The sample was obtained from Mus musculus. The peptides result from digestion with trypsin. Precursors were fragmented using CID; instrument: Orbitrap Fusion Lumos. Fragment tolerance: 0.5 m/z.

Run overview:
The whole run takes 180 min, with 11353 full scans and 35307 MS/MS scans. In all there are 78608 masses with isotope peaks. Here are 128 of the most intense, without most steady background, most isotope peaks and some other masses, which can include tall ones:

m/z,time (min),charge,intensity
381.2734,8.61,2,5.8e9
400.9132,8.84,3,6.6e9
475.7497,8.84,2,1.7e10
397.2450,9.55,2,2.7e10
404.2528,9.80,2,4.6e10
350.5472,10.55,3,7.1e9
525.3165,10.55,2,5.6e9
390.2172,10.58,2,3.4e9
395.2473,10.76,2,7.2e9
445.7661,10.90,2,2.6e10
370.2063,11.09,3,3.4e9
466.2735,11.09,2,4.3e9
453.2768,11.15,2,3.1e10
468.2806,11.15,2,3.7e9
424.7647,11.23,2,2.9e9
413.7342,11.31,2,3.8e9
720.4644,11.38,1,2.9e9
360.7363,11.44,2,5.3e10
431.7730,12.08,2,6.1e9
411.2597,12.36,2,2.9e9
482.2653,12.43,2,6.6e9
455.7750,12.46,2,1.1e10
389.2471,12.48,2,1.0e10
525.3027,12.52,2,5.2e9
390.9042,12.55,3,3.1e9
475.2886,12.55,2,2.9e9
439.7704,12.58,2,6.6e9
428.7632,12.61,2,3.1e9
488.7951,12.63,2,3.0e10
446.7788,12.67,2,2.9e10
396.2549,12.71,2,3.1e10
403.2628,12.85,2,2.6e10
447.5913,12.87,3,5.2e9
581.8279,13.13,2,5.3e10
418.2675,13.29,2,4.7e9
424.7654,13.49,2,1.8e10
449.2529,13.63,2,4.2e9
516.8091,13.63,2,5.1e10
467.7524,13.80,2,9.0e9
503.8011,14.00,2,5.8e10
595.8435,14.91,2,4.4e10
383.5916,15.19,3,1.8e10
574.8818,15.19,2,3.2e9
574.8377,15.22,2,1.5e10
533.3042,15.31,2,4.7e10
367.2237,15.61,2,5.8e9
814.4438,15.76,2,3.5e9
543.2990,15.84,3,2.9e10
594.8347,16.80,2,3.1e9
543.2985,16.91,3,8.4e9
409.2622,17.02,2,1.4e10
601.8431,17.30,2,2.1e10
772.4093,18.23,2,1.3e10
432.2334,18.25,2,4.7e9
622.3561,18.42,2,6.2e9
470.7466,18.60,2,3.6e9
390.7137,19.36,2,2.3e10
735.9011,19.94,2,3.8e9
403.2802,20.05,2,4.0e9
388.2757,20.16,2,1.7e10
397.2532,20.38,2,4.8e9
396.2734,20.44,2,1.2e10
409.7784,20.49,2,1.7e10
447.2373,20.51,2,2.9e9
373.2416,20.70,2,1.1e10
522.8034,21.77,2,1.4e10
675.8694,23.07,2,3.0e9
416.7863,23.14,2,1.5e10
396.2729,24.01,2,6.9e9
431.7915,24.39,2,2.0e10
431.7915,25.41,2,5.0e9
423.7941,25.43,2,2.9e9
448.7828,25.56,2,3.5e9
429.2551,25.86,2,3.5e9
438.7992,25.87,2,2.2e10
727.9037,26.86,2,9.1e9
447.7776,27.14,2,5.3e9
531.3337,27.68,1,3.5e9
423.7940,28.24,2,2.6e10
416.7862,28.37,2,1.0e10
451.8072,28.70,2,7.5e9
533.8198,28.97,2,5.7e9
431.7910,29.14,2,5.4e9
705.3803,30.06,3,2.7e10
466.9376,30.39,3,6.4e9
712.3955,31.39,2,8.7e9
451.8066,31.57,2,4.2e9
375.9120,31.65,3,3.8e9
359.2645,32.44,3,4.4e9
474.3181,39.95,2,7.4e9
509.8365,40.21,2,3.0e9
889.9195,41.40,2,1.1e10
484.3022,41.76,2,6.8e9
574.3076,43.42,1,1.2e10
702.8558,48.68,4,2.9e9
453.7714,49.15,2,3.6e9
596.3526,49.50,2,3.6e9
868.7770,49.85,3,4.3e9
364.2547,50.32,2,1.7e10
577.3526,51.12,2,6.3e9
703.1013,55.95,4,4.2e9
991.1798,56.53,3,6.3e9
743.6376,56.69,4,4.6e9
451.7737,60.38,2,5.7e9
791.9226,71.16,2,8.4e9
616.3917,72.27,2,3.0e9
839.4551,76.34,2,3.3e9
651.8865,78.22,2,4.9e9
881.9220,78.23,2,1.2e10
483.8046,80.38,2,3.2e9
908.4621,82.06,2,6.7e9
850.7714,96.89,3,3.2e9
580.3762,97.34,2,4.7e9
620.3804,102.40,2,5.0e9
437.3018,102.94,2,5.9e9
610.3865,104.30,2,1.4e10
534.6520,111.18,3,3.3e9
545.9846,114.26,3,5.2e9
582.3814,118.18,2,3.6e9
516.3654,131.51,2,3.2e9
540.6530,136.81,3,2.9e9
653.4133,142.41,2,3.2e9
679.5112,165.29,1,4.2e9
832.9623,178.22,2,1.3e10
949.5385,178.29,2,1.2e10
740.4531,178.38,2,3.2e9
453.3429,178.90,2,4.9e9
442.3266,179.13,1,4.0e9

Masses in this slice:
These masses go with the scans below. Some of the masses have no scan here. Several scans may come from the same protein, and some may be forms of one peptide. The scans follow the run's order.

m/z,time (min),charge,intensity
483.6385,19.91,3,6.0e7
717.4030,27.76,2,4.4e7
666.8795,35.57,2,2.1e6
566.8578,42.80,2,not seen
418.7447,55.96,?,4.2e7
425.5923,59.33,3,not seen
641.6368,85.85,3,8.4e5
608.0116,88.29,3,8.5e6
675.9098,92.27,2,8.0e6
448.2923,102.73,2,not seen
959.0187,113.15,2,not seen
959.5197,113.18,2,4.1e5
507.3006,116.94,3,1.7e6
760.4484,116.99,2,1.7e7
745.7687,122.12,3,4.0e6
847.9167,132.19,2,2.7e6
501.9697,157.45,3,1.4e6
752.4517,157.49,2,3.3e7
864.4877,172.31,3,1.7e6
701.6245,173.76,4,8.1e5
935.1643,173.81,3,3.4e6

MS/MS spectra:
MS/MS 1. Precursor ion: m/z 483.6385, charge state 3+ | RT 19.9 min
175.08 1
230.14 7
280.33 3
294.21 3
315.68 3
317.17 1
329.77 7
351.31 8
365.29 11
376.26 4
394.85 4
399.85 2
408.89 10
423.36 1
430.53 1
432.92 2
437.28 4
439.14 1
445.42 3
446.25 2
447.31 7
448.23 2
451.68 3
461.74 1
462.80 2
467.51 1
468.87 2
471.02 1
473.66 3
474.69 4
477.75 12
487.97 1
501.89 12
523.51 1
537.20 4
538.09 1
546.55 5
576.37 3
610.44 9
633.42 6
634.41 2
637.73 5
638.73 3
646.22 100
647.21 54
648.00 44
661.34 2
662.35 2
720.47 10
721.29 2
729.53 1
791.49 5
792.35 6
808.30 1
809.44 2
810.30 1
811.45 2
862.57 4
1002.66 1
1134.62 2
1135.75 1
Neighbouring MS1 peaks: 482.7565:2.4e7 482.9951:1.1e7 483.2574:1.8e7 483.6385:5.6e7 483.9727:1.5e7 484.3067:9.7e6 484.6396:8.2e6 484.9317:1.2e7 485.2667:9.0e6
Ions assigned: y1 = 376.26, y2 = 447.31, y3 = 576.37, y4 = 633.42, y5 = 720.47, y6 = 791.49, y7 = 862.57, b1^2 = 294.21, b2^2 = 329.77, b3^2 = 365.29, b4^2 = 408.89, b5^2 = 437.28, b6 = 1002.66, b6^2 = 501.89, prec-H2O^3 = 477.75, y2 isotope = 448.23, y4 isotope = 634.41, y5 isotope = 721.29
Proposed sequence: [TMT6plex]-K[TMT6plex]AASGEAK[TMT6plex]
Estimated confidence: good
Next best: nothing close

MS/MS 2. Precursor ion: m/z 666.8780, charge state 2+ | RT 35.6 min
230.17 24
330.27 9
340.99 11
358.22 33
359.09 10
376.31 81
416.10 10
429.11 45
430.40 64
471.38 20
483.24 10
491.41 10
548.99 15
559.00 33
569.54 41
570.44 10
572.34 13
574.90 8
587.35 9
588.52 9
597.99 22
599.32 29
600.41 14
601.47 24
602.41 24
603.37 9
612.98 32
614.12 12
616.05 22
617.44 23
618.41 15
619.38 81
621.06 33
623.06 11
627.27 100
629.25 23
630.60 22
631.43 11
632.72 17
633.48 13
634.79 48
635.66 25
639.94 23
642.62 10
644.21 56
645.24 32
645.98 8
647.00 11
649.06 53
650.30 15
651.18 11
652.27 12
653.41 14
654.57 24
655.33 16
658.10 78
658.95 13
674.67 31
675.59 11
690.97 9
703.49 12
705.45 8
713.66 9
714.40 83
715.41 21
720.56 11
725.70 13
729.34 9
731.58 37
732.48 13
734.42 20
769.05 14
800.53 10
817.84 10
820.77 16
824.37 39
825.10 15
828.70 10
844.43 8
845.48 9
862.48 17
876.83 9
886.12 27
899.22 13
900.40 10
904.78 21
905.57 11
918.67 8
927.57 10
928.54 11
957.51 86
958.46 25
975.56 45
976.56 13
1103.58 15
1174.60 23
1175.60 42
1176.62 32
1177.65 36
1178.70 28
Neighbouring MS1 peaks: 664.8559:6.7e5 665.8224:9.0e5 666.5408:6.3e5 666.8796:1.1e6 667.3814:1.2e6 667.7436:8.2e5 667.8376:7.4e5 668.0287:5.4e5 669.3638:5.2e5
Ions assigned: y1 = 376.31, y2 = 491.41, y3 = 619.38, y4 = 734.42, y5 = 862.48, y6 = 975.56, b1 = 358.22, b2 = 471.38, b3 = 599.32, b4 = 714.40, b6 = 957.51, y5-H2O = 844.43, y5-NH3 = 845.48, a1 = 330.27, prec-H2O^2 = 658.10, b1 isotope = 359.09, b3 isotope = 600.41, b4 isotope = 715.41, b6 isotope = 958.46, y6 isotope = 976.56
Proposed sequence: [TMT6plex]-QLQDQDK[TMT6plex]
Estimated confidence: firm
Next best: nothing close
Source protein: Lymphocyte-specific protein 1 (Lsp1, P19973)

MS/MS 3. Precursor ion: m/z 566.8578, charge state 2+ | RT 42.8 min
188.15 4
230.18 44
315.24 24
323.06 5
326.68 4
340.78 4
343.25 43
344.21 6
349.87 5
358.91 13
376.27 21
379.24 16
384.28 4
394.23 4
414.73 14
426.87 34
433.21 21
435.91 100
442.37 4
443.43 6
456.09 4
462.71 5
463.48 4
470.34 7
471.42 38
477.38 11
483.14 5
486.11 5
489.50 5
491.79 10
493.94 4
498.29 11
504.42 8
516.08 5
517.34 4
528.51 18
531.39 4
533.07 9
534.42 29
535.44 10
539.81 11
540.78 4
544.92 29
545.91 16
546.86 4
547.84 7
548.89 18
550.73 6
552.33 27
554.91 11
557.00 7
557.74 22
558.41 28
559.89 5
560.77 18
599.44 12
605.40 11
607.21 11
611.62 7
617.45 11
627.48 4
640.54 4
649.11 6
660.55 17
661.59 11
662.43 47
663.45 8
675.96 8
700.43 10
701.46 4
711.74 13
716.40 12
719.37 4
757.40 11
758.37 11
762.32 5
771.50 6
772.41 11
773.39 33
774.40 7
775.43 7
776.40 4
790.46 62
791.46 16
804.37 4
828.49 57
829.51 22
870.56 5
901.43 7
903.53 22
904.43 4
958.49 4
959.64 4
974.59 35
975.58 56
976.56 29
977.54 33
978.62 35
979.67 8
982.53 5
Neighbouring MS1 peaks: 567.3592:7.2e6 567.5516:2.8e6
Ions assigned: y1 = 376.27, y2 = 433.21, y3 = 534.42, y4 = 605.40, y5 = 662.43, y6 = 790.46, b1 = 343.25, b2 = 471.42, b4 = 599.44, b5 = 700.43, b6 = 757.40, y3-NH3 = 517.34, y6-H2O = 772.41, y6-NH3 = 773.39, a1 = 315.24, prec-H2O^2 = 557.74, y3 isotope = 535.44, y5 isotope = 663.45, b5 isotope = 701.46, y6-NH3 isotope = 774.40, y6 isotope = 791.46
Proposed sequence: [TMT6plex]-IQGATGK[TMT6plex]
Estimated confidence: firm
Next best: nothing close
Source protein: Ral GTPase-activating protein subunit beta (Ralgapb, Q8BQZ4)

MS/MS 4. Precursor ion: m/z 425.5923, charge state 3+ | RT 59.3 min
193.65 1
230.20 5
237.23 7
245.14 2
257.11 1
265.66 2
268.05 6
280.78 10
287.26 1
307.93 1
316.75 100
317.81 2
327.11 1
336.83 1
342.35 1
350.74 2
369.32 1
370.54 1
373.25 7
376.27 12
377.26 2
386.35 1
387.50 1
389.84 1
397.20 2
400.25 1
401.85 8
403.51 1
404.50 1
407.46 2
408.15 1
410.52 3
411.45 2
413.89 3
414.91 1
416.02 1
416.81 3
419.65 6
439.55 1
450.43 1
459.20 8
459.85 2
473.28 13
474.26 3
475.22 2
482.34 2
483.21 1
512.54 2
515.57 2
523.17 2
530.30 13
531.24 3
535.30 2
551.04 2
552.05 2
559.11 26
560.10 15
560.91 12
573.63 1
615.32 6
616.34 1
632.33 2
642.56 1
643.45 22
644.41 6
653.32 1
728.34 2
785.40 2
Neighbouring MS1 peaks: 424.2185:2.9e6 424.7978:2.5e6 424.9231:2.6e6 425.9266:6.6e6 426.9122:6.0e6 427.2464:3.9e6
Ions assigned: y1 = 376.27, y2 = 473.28, y2^2 = 237.23, y3 = 530.30, y3^2 = 265.66, y4 = 643.45, b3^2 = 316.75, b4^2 = 373.25, b5^2 = 401.85, b3-NH3 = 615.32, prec-H2O^3 = 419.65, y1 isotope = 377.26, y2 isotope = 474.26, y3 isotope = 531.24, b3-NH3 isotope = 616.34, y4 isotope = 644.41
Proposed sequence: [TMT6plex]-RMDIGPK[TMT6plex]
Estimated confidence: firm
Next best: nothing close
Source protein: Integrin alpha-1 (Itga1, Q3V3R4)

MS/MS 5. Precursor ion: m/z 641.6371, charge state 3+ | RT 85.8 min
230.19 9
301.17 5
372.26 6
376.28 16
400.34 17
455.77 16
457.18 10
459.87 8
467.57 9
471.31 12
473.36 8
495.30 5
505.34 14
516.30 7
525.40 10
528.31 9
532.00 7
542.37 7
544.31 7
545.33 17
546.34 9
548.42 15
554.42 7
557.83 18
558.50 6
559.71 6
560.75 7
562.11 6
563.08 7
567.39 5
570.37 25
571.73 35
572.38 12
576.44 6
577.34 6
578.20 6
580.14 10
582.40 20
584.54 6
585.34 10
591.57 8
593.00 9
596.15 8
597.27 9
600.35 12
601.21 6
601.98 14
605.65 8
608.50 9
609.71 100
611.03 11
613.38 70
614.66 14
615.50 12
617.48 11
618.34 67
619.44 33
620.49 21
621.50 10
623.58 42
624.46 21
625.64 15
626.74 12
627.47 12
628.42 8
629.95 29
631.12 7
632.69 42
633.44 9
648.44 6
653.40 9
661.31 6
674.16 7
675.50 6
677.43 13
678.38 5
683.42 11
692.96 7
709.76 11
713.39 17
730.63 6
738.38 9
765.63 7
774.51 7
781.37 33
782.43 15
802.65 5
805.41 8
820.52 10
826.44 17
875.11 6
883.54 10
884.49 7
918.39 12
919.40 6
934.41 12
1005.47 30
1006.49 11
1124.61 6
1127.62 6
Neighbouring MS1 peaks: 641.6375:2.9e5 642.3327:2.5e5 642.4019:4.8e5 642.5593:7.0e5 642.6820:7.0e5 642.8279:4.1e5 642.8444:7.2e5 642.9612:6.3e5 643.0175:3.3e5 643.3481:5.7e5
Ions assigned: y4 = 618.34, y5 = 781.37, y6 = 918.39, y7^2 = 495.30, y9^2 = 623.58, b4 = 548.42, b5 = 677.43, b6 = 805.41, b7 = 934.41, b8 = 1005.47, b9^2 = 571.73, b10^2 = 653.40, b13^2 = 875.11, y4-H2O = 600.35, y4-H2O isotope = 601.21, y4 isotope = 619.44, b5 isotope = 678.38, y5 isotope = 782.43, y6 isotope = 919.40, b8 isotope = 1006.49
Proposed sequence: [TMT6plex]-GGGFEQEAHYPQW[Dioxidation]R
Estimated confidence: good
Next best: nothing close
Source protein: Myotubularin-related protein 9 (Mtmr9, Q9Z2D0)

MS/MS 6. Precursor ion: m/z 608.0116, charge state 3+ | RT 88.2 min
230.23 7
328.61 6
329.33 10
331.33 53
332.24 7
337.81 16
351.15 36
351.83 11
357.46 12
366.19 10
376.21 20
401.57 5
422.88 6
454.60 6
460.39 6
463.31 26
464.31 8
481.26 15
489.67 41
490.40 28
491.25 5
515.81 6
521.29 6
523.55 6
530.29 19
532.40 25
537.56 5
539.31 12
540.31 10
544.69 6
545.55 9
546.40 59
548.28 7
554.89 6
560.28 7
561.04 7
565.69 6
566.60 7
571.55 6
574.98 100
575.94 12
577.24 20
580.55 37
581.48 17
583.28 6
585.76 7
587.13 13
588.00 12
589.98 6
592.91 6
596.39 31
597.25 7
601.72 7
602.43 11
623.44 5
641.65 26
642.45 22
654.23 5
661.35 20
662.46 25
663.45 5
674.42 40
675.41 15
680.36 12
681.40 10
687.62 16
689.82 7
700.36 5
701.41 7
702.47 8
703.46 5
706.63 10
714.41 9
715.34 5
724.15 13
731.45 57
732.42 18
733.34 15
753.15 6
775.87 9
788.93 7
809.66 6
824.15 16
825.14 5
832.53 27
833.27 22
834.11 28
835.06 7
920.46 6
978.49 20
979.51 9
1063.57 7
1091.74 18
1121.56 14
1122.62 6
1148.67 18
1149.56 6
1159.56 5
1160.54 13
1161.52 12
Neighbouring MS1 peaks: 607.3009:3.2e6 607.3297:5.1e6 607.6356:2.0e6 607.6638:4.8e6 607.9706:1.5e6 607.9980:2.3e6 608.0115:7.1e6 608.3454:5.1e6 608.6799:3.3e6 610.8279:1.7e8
Ions assigned: y1 = 376.21, y2 = 463.31, y3 = 577.24, y4 = 674.42, y4^2 = 337.81, y5 = 731.45, y5^2 = 366.19, y6^2 = 422.88, y8 = 1121.56, y10^2 = 662.46, b4 = 701.41, b4^2 = 351.15, b6 = 978.49, b6^2 = 489.67, b7 = 1091.74, b7^2 = 546.40, b8 = 1148.67, b8^2 = 574.98, b9^2 = 623.44, b10^2 = 680.36, b11^2 = 724.15, y3-NH3 = 560.28, y5-NH3 = 714.41, y2 isotope = 464.31, y4 isotope = 675.41, y5-NH3 isotope = 715.34, y5 isotope = 732.42, b6 isotope = 979.51, y8 isotope = 1122.62, b8 isotope = 1149.56
Proposed sequence: [TMT6plex]-RLSDYNIGPNSK[TMT6plex]
Estimated confidence: firm
Next best: nothing close
Source protein: Ubiquitin-like protein 4A (Ubl4a, P21126)

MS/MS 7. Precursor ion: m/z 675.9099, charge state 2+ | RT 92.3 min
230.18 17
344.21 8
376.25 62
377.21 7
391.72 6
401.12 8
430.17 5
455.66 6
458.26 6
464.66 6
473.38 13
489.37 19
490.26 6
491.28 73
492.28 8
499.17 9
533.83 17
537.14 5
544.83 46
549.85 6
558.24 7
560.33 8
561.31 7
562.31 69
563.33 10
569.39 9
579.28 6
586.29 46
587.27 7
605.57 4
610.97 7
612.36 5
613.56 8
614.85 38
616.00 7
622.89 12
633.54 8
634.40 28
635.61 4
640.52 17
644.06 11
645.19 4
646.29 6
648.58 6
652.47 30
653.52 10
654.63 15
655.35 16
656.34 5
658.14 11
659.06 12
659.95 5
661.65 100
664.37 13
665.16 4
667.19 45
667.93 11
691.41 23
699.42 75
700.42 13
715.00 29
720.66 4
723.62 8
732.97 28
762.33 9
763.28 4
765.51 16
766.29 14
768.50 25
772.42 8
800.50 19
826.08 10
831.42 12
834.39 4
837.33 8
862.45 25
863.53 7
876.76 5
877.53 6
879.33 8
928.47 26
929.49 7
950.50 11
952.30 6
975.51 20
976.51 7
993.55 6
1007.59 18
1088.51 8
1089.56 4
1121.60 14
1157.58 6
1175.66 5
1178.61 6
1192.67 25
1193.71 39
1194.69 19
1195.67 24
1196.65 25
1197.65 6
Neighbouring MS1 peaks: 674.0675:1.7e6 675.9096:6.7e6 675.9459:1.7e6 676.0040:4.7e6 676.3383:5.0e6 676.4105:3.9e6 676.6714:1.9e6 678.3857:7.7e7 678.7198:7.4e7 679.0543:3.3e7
Ions assigned: y1 = 376.25, y2 = 489.37, y3 = 652.47, y4 = 765.51, y6 = 950.50, y7 = 1007.59, b1 = 344.21, b2 = 401.12, b3 = 458.26, b4 = 586.29, b5 = 699.42, b6 = 862.45, b7 = 975.51, y3-H2O = 634.40, a3 = 430.17, prec-H2O^2 = 667.19, y1 isotope = 377.21, y2 isotope = 490.26, b4 isotope = 587.27, y3 isotope = 653.52, b5 isotope = 700.42, b6 isotope = 863.53, b7 isotope = 976.51
Proposed sequence: [TMT6plex]-NGGQLYIK[TMT6plex]
Estimated confidence: firm
Next best: nothing close
Source protein: BBSome complex member BBS2 (Bbs2, Q9CWF6)

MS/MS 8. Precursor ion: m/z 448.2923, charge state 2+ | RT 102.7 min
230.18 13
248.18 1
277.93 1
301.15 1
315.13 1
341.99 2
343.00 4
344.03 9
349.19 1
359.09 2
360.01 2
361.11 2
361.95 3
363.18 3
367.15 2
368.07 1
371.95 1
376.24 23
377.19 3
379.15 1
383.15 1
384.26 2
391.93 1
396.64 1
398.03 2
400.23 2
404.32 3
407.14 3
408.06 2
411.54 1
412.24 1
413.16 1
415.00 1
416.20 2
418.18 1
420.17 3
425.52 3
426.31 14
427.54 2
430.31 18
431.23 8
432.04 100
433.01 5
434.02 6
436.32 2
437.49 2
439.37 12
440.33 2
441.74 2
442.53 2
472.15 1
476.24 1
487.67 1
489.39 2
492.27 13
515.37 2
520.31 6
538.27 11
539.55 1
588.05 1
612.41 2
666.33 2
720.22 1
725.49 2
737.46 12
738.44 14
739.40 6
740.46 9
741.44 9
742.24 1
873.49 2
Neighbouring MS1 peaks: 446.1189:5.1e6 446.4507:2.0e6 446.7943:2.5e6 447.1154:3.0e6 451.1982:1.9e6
Ions assigned: no ion series assigned
Proposed sequence: no reliable match

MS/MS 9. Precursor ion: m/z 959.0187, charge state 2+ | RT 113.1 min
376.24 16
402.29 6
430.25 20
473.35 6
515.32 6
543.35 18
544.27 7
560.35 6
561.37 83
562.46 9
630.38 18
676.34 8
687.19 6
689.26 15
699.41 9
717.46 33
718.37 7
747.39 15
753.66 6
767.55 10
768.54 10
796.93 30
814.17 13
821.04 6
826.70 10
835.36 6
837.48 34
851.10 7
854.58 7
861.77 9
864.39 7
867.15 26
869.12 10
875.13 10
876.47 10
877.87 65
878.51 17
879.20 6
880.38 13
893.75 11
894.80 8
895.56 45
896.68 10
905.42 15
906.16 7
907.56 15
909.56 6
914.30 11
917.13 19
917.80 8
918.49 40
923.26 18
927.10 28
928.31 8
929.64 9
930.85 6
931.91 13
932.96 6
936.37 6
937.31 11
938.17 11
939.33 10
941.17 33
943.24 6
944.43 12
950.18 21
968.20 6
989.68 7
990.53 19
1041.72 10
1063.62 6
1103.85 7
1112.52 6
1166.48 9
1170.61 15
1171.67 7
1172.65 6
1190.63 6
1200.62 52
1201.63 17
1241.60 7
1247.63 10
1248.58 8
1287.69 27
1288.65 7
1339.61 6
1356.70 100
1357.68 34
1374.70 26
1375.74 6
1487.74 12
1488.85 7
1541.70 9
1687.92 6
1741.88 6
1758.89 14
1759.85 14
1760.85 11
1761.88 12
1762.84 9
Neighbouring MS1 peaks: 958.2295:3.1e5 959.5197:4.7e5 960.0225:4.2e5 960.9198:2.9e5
Ions assigned: y1 = 376.24, y3 = 561.37, y4 = 676.34, y5 = 747.39, y6 = 876.47, y7 = 990.53, y9 = 1200.62, y10 = 1287.69, y11 = 1374.70, y12 = 1487.74, b2 = 430.25, b3 = 543.35, b4 = 630.38, b5 = 717.46, b8 = 1041.72, b9 = 1170.61, b10 = 1241.60, b11 = 1356.70, b13 = 1541.70, b5-H2O = 699.41, b7-H2O = 909.56, b11-NH3 = 1339.61, a2 = 402.29, a3 = 515.32, prec-H2O^2 = 950.18, y3 isotope = 562.46, b5 isotope = 718.37, b9 isotope = 1171.67, y9 isotope = 1201.63, y10 isotope = 1288.65, b11 isotope = 1357.68, y11 isotope = 1375.74, y12 isotope = 1488.85
Proposed sequence: [TMT6plex]-AELSSPLNEADGQK[TMT6plex]
Estimated confidence: firm
Next best: nothing close
Source protein: BBSome complex member BBS2 (Bbs2, Q9CWF6)

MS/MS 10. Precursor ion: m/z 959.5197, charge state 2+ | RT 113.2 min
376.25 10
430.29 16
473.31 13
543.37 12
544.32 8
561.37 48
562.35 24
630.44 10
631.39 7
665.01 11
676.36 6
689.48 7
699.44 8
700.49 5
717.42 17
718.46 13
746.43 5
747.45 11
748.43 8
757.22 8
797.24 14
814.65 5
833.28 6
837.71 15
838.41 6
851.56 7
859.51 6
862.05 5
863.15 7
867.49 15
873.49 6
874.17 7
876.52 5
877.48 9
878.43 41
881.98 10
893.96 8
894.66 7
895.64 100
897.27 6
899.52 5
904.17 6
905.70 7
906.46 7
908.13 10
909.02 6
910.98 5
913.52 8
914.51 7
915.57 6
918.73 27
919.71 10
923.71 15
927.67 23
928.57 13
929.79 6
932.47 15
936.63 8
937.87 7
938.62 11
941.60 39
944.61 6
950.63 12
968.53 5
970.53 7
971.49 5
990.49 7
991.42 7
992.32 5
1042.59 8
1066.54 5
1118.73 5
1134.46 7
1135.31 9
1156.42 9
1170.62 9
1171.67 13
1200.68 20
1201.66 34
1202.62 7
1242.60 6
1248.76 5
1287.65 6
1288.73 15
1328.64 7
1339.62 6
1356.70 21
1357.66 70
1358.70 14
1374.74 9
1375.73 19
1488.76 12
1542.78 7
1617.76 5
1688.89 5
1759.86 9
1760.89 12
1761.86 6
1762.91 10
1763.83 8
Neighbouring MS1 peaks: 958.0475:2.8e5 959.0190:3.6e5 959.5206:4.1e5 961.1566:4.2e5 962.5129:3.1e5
Against scan 9, this peptide measures about 1.00 Da heavier. Shared peaks include scan 9's b3, b4, b5, y1, y3, y4, y5 and y6.
Ions assigned: y1 = 376.25, y3 = 561.37, y4 = 676.36, y5 = 747.45, y6 = 876.52, y9 = 1201.66, y10 = 1288.73, y11 = 1375.73, y12 = 1488.76, y13 = 1617.76, b2 = 430.29, b3 = 543.37, b4 = 630.44, b5 = 717.42, b7 = 927.67, b8 = 1042.59, b9 = 1171.67, b10 = 1242.60, b11 = 1357.66, b13 = 1542.78, y6-NH3 = 859.51, b5-H2O = 699.44, b11-H2O = 1339.62, a5 = 689.48, prec-H2O^2 = 950.63, y3 isotope = 562.35, b7 isotope = 928.57, y9 isotope = 1202.62
Proposed sequence: [TMT6plex]-AELSSPLN[Deamidated]EADGQK[TMT6plex]
Estimated confidence: fair
Next best: [TMT6plex]-AELSSPLNEADGQK[TMT6plex] at M+1 (speculative)
Either deamidation, or the instrument picked a heavier isotope.
Source protein: BBSome complex member BBS2 (Bbs2, Q9CWF6)

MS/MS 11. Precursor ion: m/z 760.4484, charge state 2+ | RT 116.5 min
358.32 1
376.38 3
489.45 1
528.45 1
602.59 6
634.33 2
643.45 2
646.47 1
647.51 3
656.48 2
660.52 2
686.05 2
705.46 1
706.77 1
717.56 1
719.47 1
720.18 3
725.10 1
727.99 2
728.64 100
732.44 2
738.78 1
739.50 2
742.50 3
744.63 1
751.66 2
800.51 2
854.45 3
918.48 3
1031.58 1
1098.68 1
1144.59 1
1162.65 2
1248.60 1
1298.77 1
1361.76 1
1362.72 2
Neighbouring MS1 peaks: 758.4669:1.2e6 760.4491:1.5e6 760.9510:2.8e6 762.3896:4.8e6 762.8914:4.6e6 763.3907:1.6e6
Ions assigned: y1 = 376.38, y2 = 489.45, y3 = 602.59, b4 = 656.48, b6 = 918.48, b7 = 1031.58
Proposed sequence: [TMT6plex]-QGLQM[Oxidation]DILK[TMT6plex]
Estimated confidence: good
Next best: nothing close
Source protein: Vesicular inhibitory amino acid transporter (Slc32a1, O35633)

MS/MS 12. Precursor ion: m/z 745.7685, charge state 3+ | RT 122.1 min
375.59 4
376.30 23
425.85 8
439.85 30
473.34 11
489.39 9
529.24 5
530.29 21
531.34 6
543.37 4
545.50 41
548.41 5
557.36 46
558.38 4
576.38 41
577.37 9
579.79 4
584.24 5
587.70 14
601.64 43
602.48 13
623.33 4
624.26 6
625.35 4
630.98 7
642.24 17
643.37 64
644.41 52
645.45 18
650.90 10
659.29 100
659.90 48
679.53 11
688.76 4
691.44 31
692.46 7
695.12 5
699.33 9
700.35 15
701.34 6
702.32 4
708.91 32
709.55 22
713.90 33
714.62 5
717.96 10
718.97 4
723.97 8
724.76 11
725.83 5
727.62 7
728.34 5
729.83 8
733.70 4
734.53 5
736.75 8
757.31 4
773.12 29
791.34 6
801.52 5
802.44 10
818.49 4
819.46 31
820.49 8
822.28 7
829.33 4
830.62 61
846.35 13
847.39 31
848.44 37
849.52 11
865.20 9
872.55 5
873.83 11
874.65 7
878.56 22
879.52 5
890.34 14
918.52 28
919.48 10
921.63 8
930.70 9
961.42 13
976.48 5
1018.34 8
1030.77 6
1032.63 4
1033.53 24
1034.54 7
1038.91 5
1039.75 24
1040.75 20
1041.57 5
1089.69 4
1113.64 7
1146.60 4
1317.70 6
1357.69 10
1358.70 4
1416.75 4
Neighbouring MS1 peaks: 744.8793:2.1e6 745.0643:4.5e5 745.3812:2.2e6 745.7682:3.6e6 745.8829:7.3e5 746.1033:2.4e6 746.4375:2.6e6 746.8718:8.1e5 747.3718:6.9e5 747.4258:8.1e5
Ions assigned: y1 = 376.30, y2 = 489.39, y3 = 576.38, y4 = 691.44, y5 = 819.46, y6 = 918.52, y7 = 1033.53, y8 = 1146.60, y9^2 = 630.98, y10 = 1357.69, y10^2 = 679.53, b3 = 878.56, b3^2 = 439.85, b5 = 1089.69, b5^2 = 545.50, b6^2 = 601.64, b7 = 1317.70, b7^2 = 659.29, b8 = 1416.75, b8^2 = 708.91, b9^2 = 773.12, b10^2 = 830.62, b11^2 = 873.83, b12^2 = 930.70, y5-H2O = 801.52, y5-NH3 = 802.44, b11-H2O^2 = 865.20, y3 isotope = 577.37, y4 isotope = 692.46, y5 isotope = 820.49, b3 isotope = 879.52, y6 isotope = 919.48, y7 isotope = 1034.54, y10 isotope = 1358.70
Proposed sequence: [TMT6plex]-K[TMT6plex]YQPNIDVQDSIK[TMT6plex]
Estimated confidence: firm
Next best: nothing close
Source protein: CD109 antigen (Cd109, Q8R422)

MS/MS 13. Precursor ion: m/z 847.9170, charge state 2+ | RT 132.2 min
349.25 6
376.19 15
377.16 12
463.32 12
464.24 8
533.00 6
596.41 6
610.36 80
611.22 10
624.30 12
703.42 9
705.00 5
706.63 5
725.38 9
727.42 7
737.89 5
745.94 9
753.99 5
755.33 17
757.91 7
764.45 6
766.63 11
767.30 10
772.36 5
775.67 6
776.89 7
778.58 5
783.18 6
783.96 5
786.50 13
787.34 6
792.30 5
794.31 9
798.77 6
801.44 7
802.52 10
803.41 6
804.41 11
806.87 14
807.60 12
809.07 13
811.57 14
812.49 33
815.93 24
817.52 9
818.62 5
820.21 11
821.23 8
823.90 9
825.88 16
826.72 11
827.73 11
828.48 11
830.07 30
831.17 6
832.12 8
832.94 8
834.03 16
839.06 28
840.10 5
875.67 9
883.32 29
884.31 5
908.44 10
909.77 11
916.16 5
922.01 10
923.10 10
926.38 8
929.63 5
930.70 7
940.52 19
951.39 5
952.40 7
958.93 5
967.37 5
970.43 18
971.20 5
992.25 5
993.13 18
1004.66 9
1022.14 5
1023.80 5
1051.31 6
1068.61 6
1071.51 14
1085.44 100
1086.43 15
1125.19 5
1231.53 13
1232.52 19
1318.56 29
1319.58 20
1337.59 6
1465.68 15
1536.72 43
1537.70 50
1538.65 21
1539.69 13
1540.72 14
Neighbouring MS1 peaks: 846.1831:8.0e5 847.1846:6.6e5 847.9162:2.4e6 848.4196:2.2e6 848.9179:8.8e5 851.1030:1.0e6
Ions assigned: y1 = 376.19, y2 = 463.32, y3 = 610.36, y4 = 725.38, y5 = 812.49, y6 = 940.52, y7 = 1071.51, y8 = 1231.53, y9 = 1318.56, b2 = 464.24, b3 = 624.30, b4 = 755.33, b5 = 883.32, b6 = 970.43, b7 = 1085.44, b8 = 1232.52, b6-H2O = 952.40, a1 = 349.25, a3 = 596.41, a4 = 727.42, prec-H2O^2 = 839.06, y3 isotope = 611.22, b5 isotope = 884.31, b7 isotope = 1086.43
Proposed sequence: [TMT6plex]-FSC[Carbamidomethyl]MQSDFSK[TMT6plex]
Estimated confidence: firm
Next best: nothing close
Source protein: NAD-dependent protein deacetylase sirtuin-2 (Sirt2, Q8VDQ8)

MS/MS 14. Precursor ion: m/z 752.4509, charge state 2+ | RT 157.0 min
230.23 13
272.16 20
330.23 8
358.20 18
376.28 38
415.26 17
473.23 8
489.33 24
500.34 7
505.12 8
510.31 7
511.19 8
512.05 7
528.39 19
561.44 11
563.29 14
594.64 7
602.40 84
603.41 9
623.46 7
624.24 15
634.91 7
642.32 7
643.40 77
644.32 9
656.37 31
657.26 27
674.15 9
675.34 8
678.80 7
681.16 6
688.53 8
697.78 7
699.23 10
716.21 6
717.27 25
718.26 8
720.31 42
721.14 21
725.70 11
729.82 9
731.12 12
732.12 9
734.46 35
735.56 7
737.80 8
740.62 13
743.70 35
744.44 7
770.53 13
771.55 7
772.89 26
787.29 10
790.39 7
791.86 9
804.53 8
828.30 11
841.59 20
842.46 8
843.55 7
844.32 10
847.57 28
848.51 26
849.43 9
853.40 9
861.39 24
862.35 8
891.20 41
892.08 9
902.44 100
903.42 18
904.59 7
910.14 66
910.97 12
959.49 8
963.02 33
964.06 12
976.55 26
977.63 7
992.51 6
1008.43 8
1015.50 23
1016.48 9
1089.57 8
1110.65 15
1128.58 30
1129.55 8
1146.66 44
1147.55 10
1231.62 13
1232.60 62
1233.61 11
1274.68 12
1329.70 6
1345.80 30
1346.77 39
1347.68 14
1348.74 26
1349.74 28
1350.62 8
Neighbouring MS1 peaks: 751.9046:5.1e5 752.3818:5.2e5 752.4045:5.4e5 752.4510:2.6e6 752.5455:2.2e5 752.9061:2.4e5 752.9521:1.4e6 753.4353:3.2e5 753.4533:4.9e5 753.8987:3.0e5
Relative to scan 11, this peptide measures about 15.99 Da lighter. The peaks in common include scan 11's b4, y1, y2 and y3. Shifted by that mass: scan 11's b6 to 902.44, b7 to 1015.50.
Ions assigned: y1 = 376.28, y2 = 489.33, y3 = 602.40, y5 = 848.51, y6 = 976.55, y7 = 1089.57, y8 = 1146.66, b1 = 358.20, b2 = 415.26, b3 = 528.39, b4 = 656.37, b5 = 787.29, b6 = 902.44, b7 = 1015.50, b8 = 1128.58, y6-NH3 = 959.49, b3-H2O = 510.31, b8-H2O = 1110.65, a1 = 330.23, a3 = 500.34, prec-H2O^2 = 743.70, y3 isotope = 603.41, y5 isotope = 849.43, b6 isotope = 903.42, y6 isotope = 977.63, b7 isotope = 1016.48, b8 isotope = 1129.55, y8 isotope = 1147.55
Proposed sequence: [TMT6plex]-QGLQMDILK[TMT6plex]
Estimated confidence: firm
Next best: nothing close
Source protein: Vesicular inhibitory amino acid transporter (Slc32a1, O35633)

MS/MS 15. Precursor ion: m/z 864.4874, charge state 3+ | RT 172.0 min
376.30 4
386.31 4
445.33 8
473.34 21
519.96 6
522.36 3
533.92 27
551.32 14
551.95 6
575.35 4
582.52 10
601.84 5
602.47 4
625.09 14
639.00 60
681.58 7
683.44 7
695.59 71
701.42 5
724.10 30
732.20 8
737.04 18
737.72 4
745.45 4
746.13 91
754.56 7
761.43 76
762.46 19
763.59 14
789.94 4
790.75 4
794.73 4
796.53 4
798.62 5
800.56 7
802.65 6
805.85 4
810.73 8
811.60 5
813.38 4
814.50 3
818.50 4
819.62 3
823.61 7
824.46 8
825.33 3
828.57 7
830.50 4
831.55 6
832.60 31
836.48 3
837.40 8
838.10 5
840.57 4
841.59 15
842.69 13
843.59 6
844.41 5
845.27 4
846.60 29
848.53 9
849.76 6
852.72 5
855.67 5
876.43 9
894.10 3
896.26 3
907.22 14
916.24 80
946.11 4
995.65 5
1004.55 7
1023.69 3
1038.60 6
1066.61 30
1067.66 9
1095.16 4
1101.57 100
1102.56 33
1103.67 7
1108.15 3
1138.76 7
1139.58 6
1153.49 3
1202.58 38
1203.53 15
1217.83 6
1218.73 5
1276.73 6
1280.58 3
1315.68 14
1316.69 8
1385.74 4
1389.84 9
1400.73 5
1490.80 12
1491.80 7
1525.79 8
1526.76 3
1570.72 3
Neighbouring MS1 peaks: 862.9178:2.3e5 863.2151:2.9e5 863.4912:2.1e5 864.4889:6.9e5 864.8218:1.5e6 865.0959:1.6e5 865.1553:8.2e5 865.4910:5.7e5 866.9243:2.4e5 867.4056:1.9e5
Ions assigned: y7 = 761.43, y8 = 876.43, y9 = 1004.55, y10 = 1101.57, y10^2 = 551.32, y11 = 1202.58, y11^2 = 601.84, y12 = 1315.68, y14 = 1525.79, b1 = 386.31, b6 = 841.59, b8 = 1066.61, b8^2 = 533.92, b9^2 = 582.52, b10 = 1276.73, b10^2 = 639.00, b11 = 1389.84, b11^2 = 695.59, b12 = 1490.80, b12^2 = 746.13, b15^2 = 916.24, y5-H2O = 575.35, b6-NH3 = 824.46, b12-H2O^2 = 737.04, b15-H2O^2 = 907.22, y7 isotope = 762.46, b6-NH3 isotope = 825.33, b8 isotope = 1067.66, y10 isotope = 1102.56, y11 isotope = 1203.53, y12 isotope = 1316.69, b12 isotope = 1491.80, y14 isotope = 1526.76
Proposed sequence: [TMT6plex]-RPGTLSPQPLLTPQDPAALSFR
Estimated confidence: firm
Next best: nothing close
Source protein: Purkinje cell protein 2 (Pcp2, P12660)

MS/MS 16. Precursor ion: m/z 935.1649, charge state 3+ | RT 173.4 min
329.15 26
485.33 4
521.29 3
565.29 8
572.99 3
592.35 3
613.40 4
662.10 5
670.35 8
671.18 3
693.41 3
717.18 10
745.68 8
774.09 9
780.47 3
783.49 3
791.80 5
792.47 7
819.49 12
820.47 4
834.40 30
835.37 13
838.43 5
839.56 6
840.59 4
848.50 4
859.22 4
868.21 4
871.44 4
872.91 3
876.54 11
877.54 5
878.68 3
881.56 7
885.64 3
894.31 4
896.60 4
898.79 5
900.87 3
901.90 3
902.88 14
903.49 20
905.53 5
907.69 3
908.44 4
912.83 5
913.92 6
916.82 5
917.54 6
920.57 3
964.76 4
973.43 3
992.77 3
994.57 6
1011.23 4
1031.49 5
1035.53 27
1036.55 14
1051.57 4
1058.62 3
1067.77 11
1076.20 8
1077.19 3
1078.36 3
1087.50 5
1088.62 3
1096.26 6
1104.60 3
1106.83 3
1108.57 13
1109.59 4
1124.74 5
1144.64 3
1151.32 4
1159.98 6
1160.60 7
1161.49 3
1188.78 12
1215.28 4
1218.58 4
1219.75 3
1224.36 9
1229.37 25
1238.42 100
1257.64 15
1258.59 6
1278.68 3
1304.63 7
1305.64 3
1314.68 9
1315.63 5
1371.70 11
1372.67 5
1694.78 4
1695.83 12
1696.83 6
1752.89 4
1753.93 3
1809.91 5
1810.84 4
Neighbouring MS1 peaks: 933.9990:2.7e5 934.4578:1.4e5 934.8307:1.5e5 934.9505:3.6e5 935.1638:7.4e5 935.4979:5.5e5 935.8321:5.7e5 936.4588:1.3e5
Ions assigned: y3 = 329.15, y5 = 485.33, y7 = 613.40, y8 = 670.35, y9 = 783.49, y12 = 994.57, y13 = 1051.57, y14 = 1108.57, y16 = 1278.68, y18^2 = 717.18, y20^2 = 774.09, b3 = 521.29, b4 = 592.35, b7 = 819.49, b8 = 876.54, b12 = 1144.64, b13 = 1257.64, b14 = 1314.68, b15 = 1371.70, b19 = 1695.83, b20 = 1752.89, b21 = 1809.91, b25^2 = 1067.77, b29^2 = 1188.78, b30^2 = 1238.42, b30-H2O^2 = 1229.37, y8 isotope = 671.18, b7 isotope = 820.47, b8 isotope = 877.54, y14 isotope = 1109.59, b13 isotope = 1258.59, b14 isotope = 1315.63, b15 isotope = 1372.67, b19 isotope = 1696.83, b20 isotope = 1753.93, b21 isotope = 1810.84
Proposed sequence: [TMT6plex]-YGAAGGLGGPGGLGGPGGLGGPGGLGGAGVPGR
Estimated confidence: firm
Next best: nothing close
Source protein: Elastin (Eln, P54320)

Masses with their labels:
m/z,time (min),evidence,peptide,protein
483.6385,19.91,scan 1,[TMT6plex]-K[TMT6plex]AASGEAK[TMT6plex],-
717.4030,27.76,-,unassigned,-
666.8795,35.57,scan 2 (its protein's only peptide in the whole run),[TMT6plex]-QLQDQDK[TMT6plex],Lsp1 (rests on one peptide)
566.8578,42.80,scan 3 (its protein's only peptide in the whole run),[TMT6plex]-IQGATGK[TMT6plex],Ralgapb (rests on one peptide)
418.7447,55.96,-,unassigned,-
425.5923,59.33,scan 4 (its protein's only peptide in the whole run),[TMT6plex]-RMDIGPK[TMT6plex],Itga1 (rests on one peptide)
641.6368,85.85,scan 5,[TMT6plex]-GGGFEQEAHYPQW[Dioxidation]R,Mtmr9
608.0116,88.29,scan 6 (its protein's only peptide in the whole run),[TMT6plex]-RLSDYNIGPNSK[TMT6plex],Ubl4a (rests on one peptide)
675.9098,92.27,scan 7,[TMT6plex]-NGGQLYIK[TMT6plex],Bbs2
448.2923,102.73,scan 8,unassigned,-
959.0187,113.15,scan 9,[TMT6plex]-AELSSPLNEADGQK[TMT6plex],Bbs2
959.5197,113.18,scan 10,[TMT6plex]-AELSSPLN[Deamidated]EADGQK[TMT6plex] (uncertain),Bbs2
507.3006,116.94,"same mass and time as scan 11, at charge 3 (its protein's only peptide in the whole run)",[TMT6plex]-QGLQM[Oxidation]DILK[TMT6plex],Slc32a1 (rests on one peptide)
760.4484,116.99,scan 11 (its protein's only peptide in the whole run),[TMT6plex]-QGLQM[Oxidation]DILK[TMT6plex],Slc32a1 (rests on one peptide)
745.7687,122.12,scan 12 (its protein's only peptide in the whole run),[TMT6plex]-K[TMT6plex]YQPNIDVQDSIK[TMT6plex],Cd109 (rests on one peptide)
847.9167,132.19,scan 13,[TMT6plex]-FSC[Carbamidomethyl]MQSDFSK[TMT6plex],Sirt2
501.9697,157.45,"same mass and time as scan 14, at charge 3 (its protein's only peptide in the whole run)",[TMT6plex]-QGLQMDILK[TMT6plex],Slc32a1 (rests on one peptide)
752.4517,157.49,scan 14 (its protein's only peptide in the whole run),[TMT6plex]-QGLQMDILK[TMT6plex],Slc32a1 (rests on one peptide)
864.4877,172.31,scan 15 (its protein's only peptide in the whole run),[TMT6plex]-RPGTLSPQPLLTPQDPAALSFR,Pcp2 (rests on one peptide)
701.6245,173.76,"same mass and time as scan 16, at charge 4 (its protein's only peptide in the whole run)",[TMT6plex]-YGAAGGLGGPGGLGGPGGLGGPGGLGGAGVPGR,Eln (rests on one peptide)
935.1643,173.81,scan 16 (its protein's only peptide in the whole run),[TMT6plex]-YGAAGGLGGPGGLGGPGGLGGPGGLGGAGVPGR,Eln (rests on one peptide)

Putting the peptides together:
- Scans 7, 9 and 10: 2 peptides of BBSome complex member BBS2 (Bbs2, Q9CWF6). These scans cover residues 361-374 and 540-547 of its 721 residues.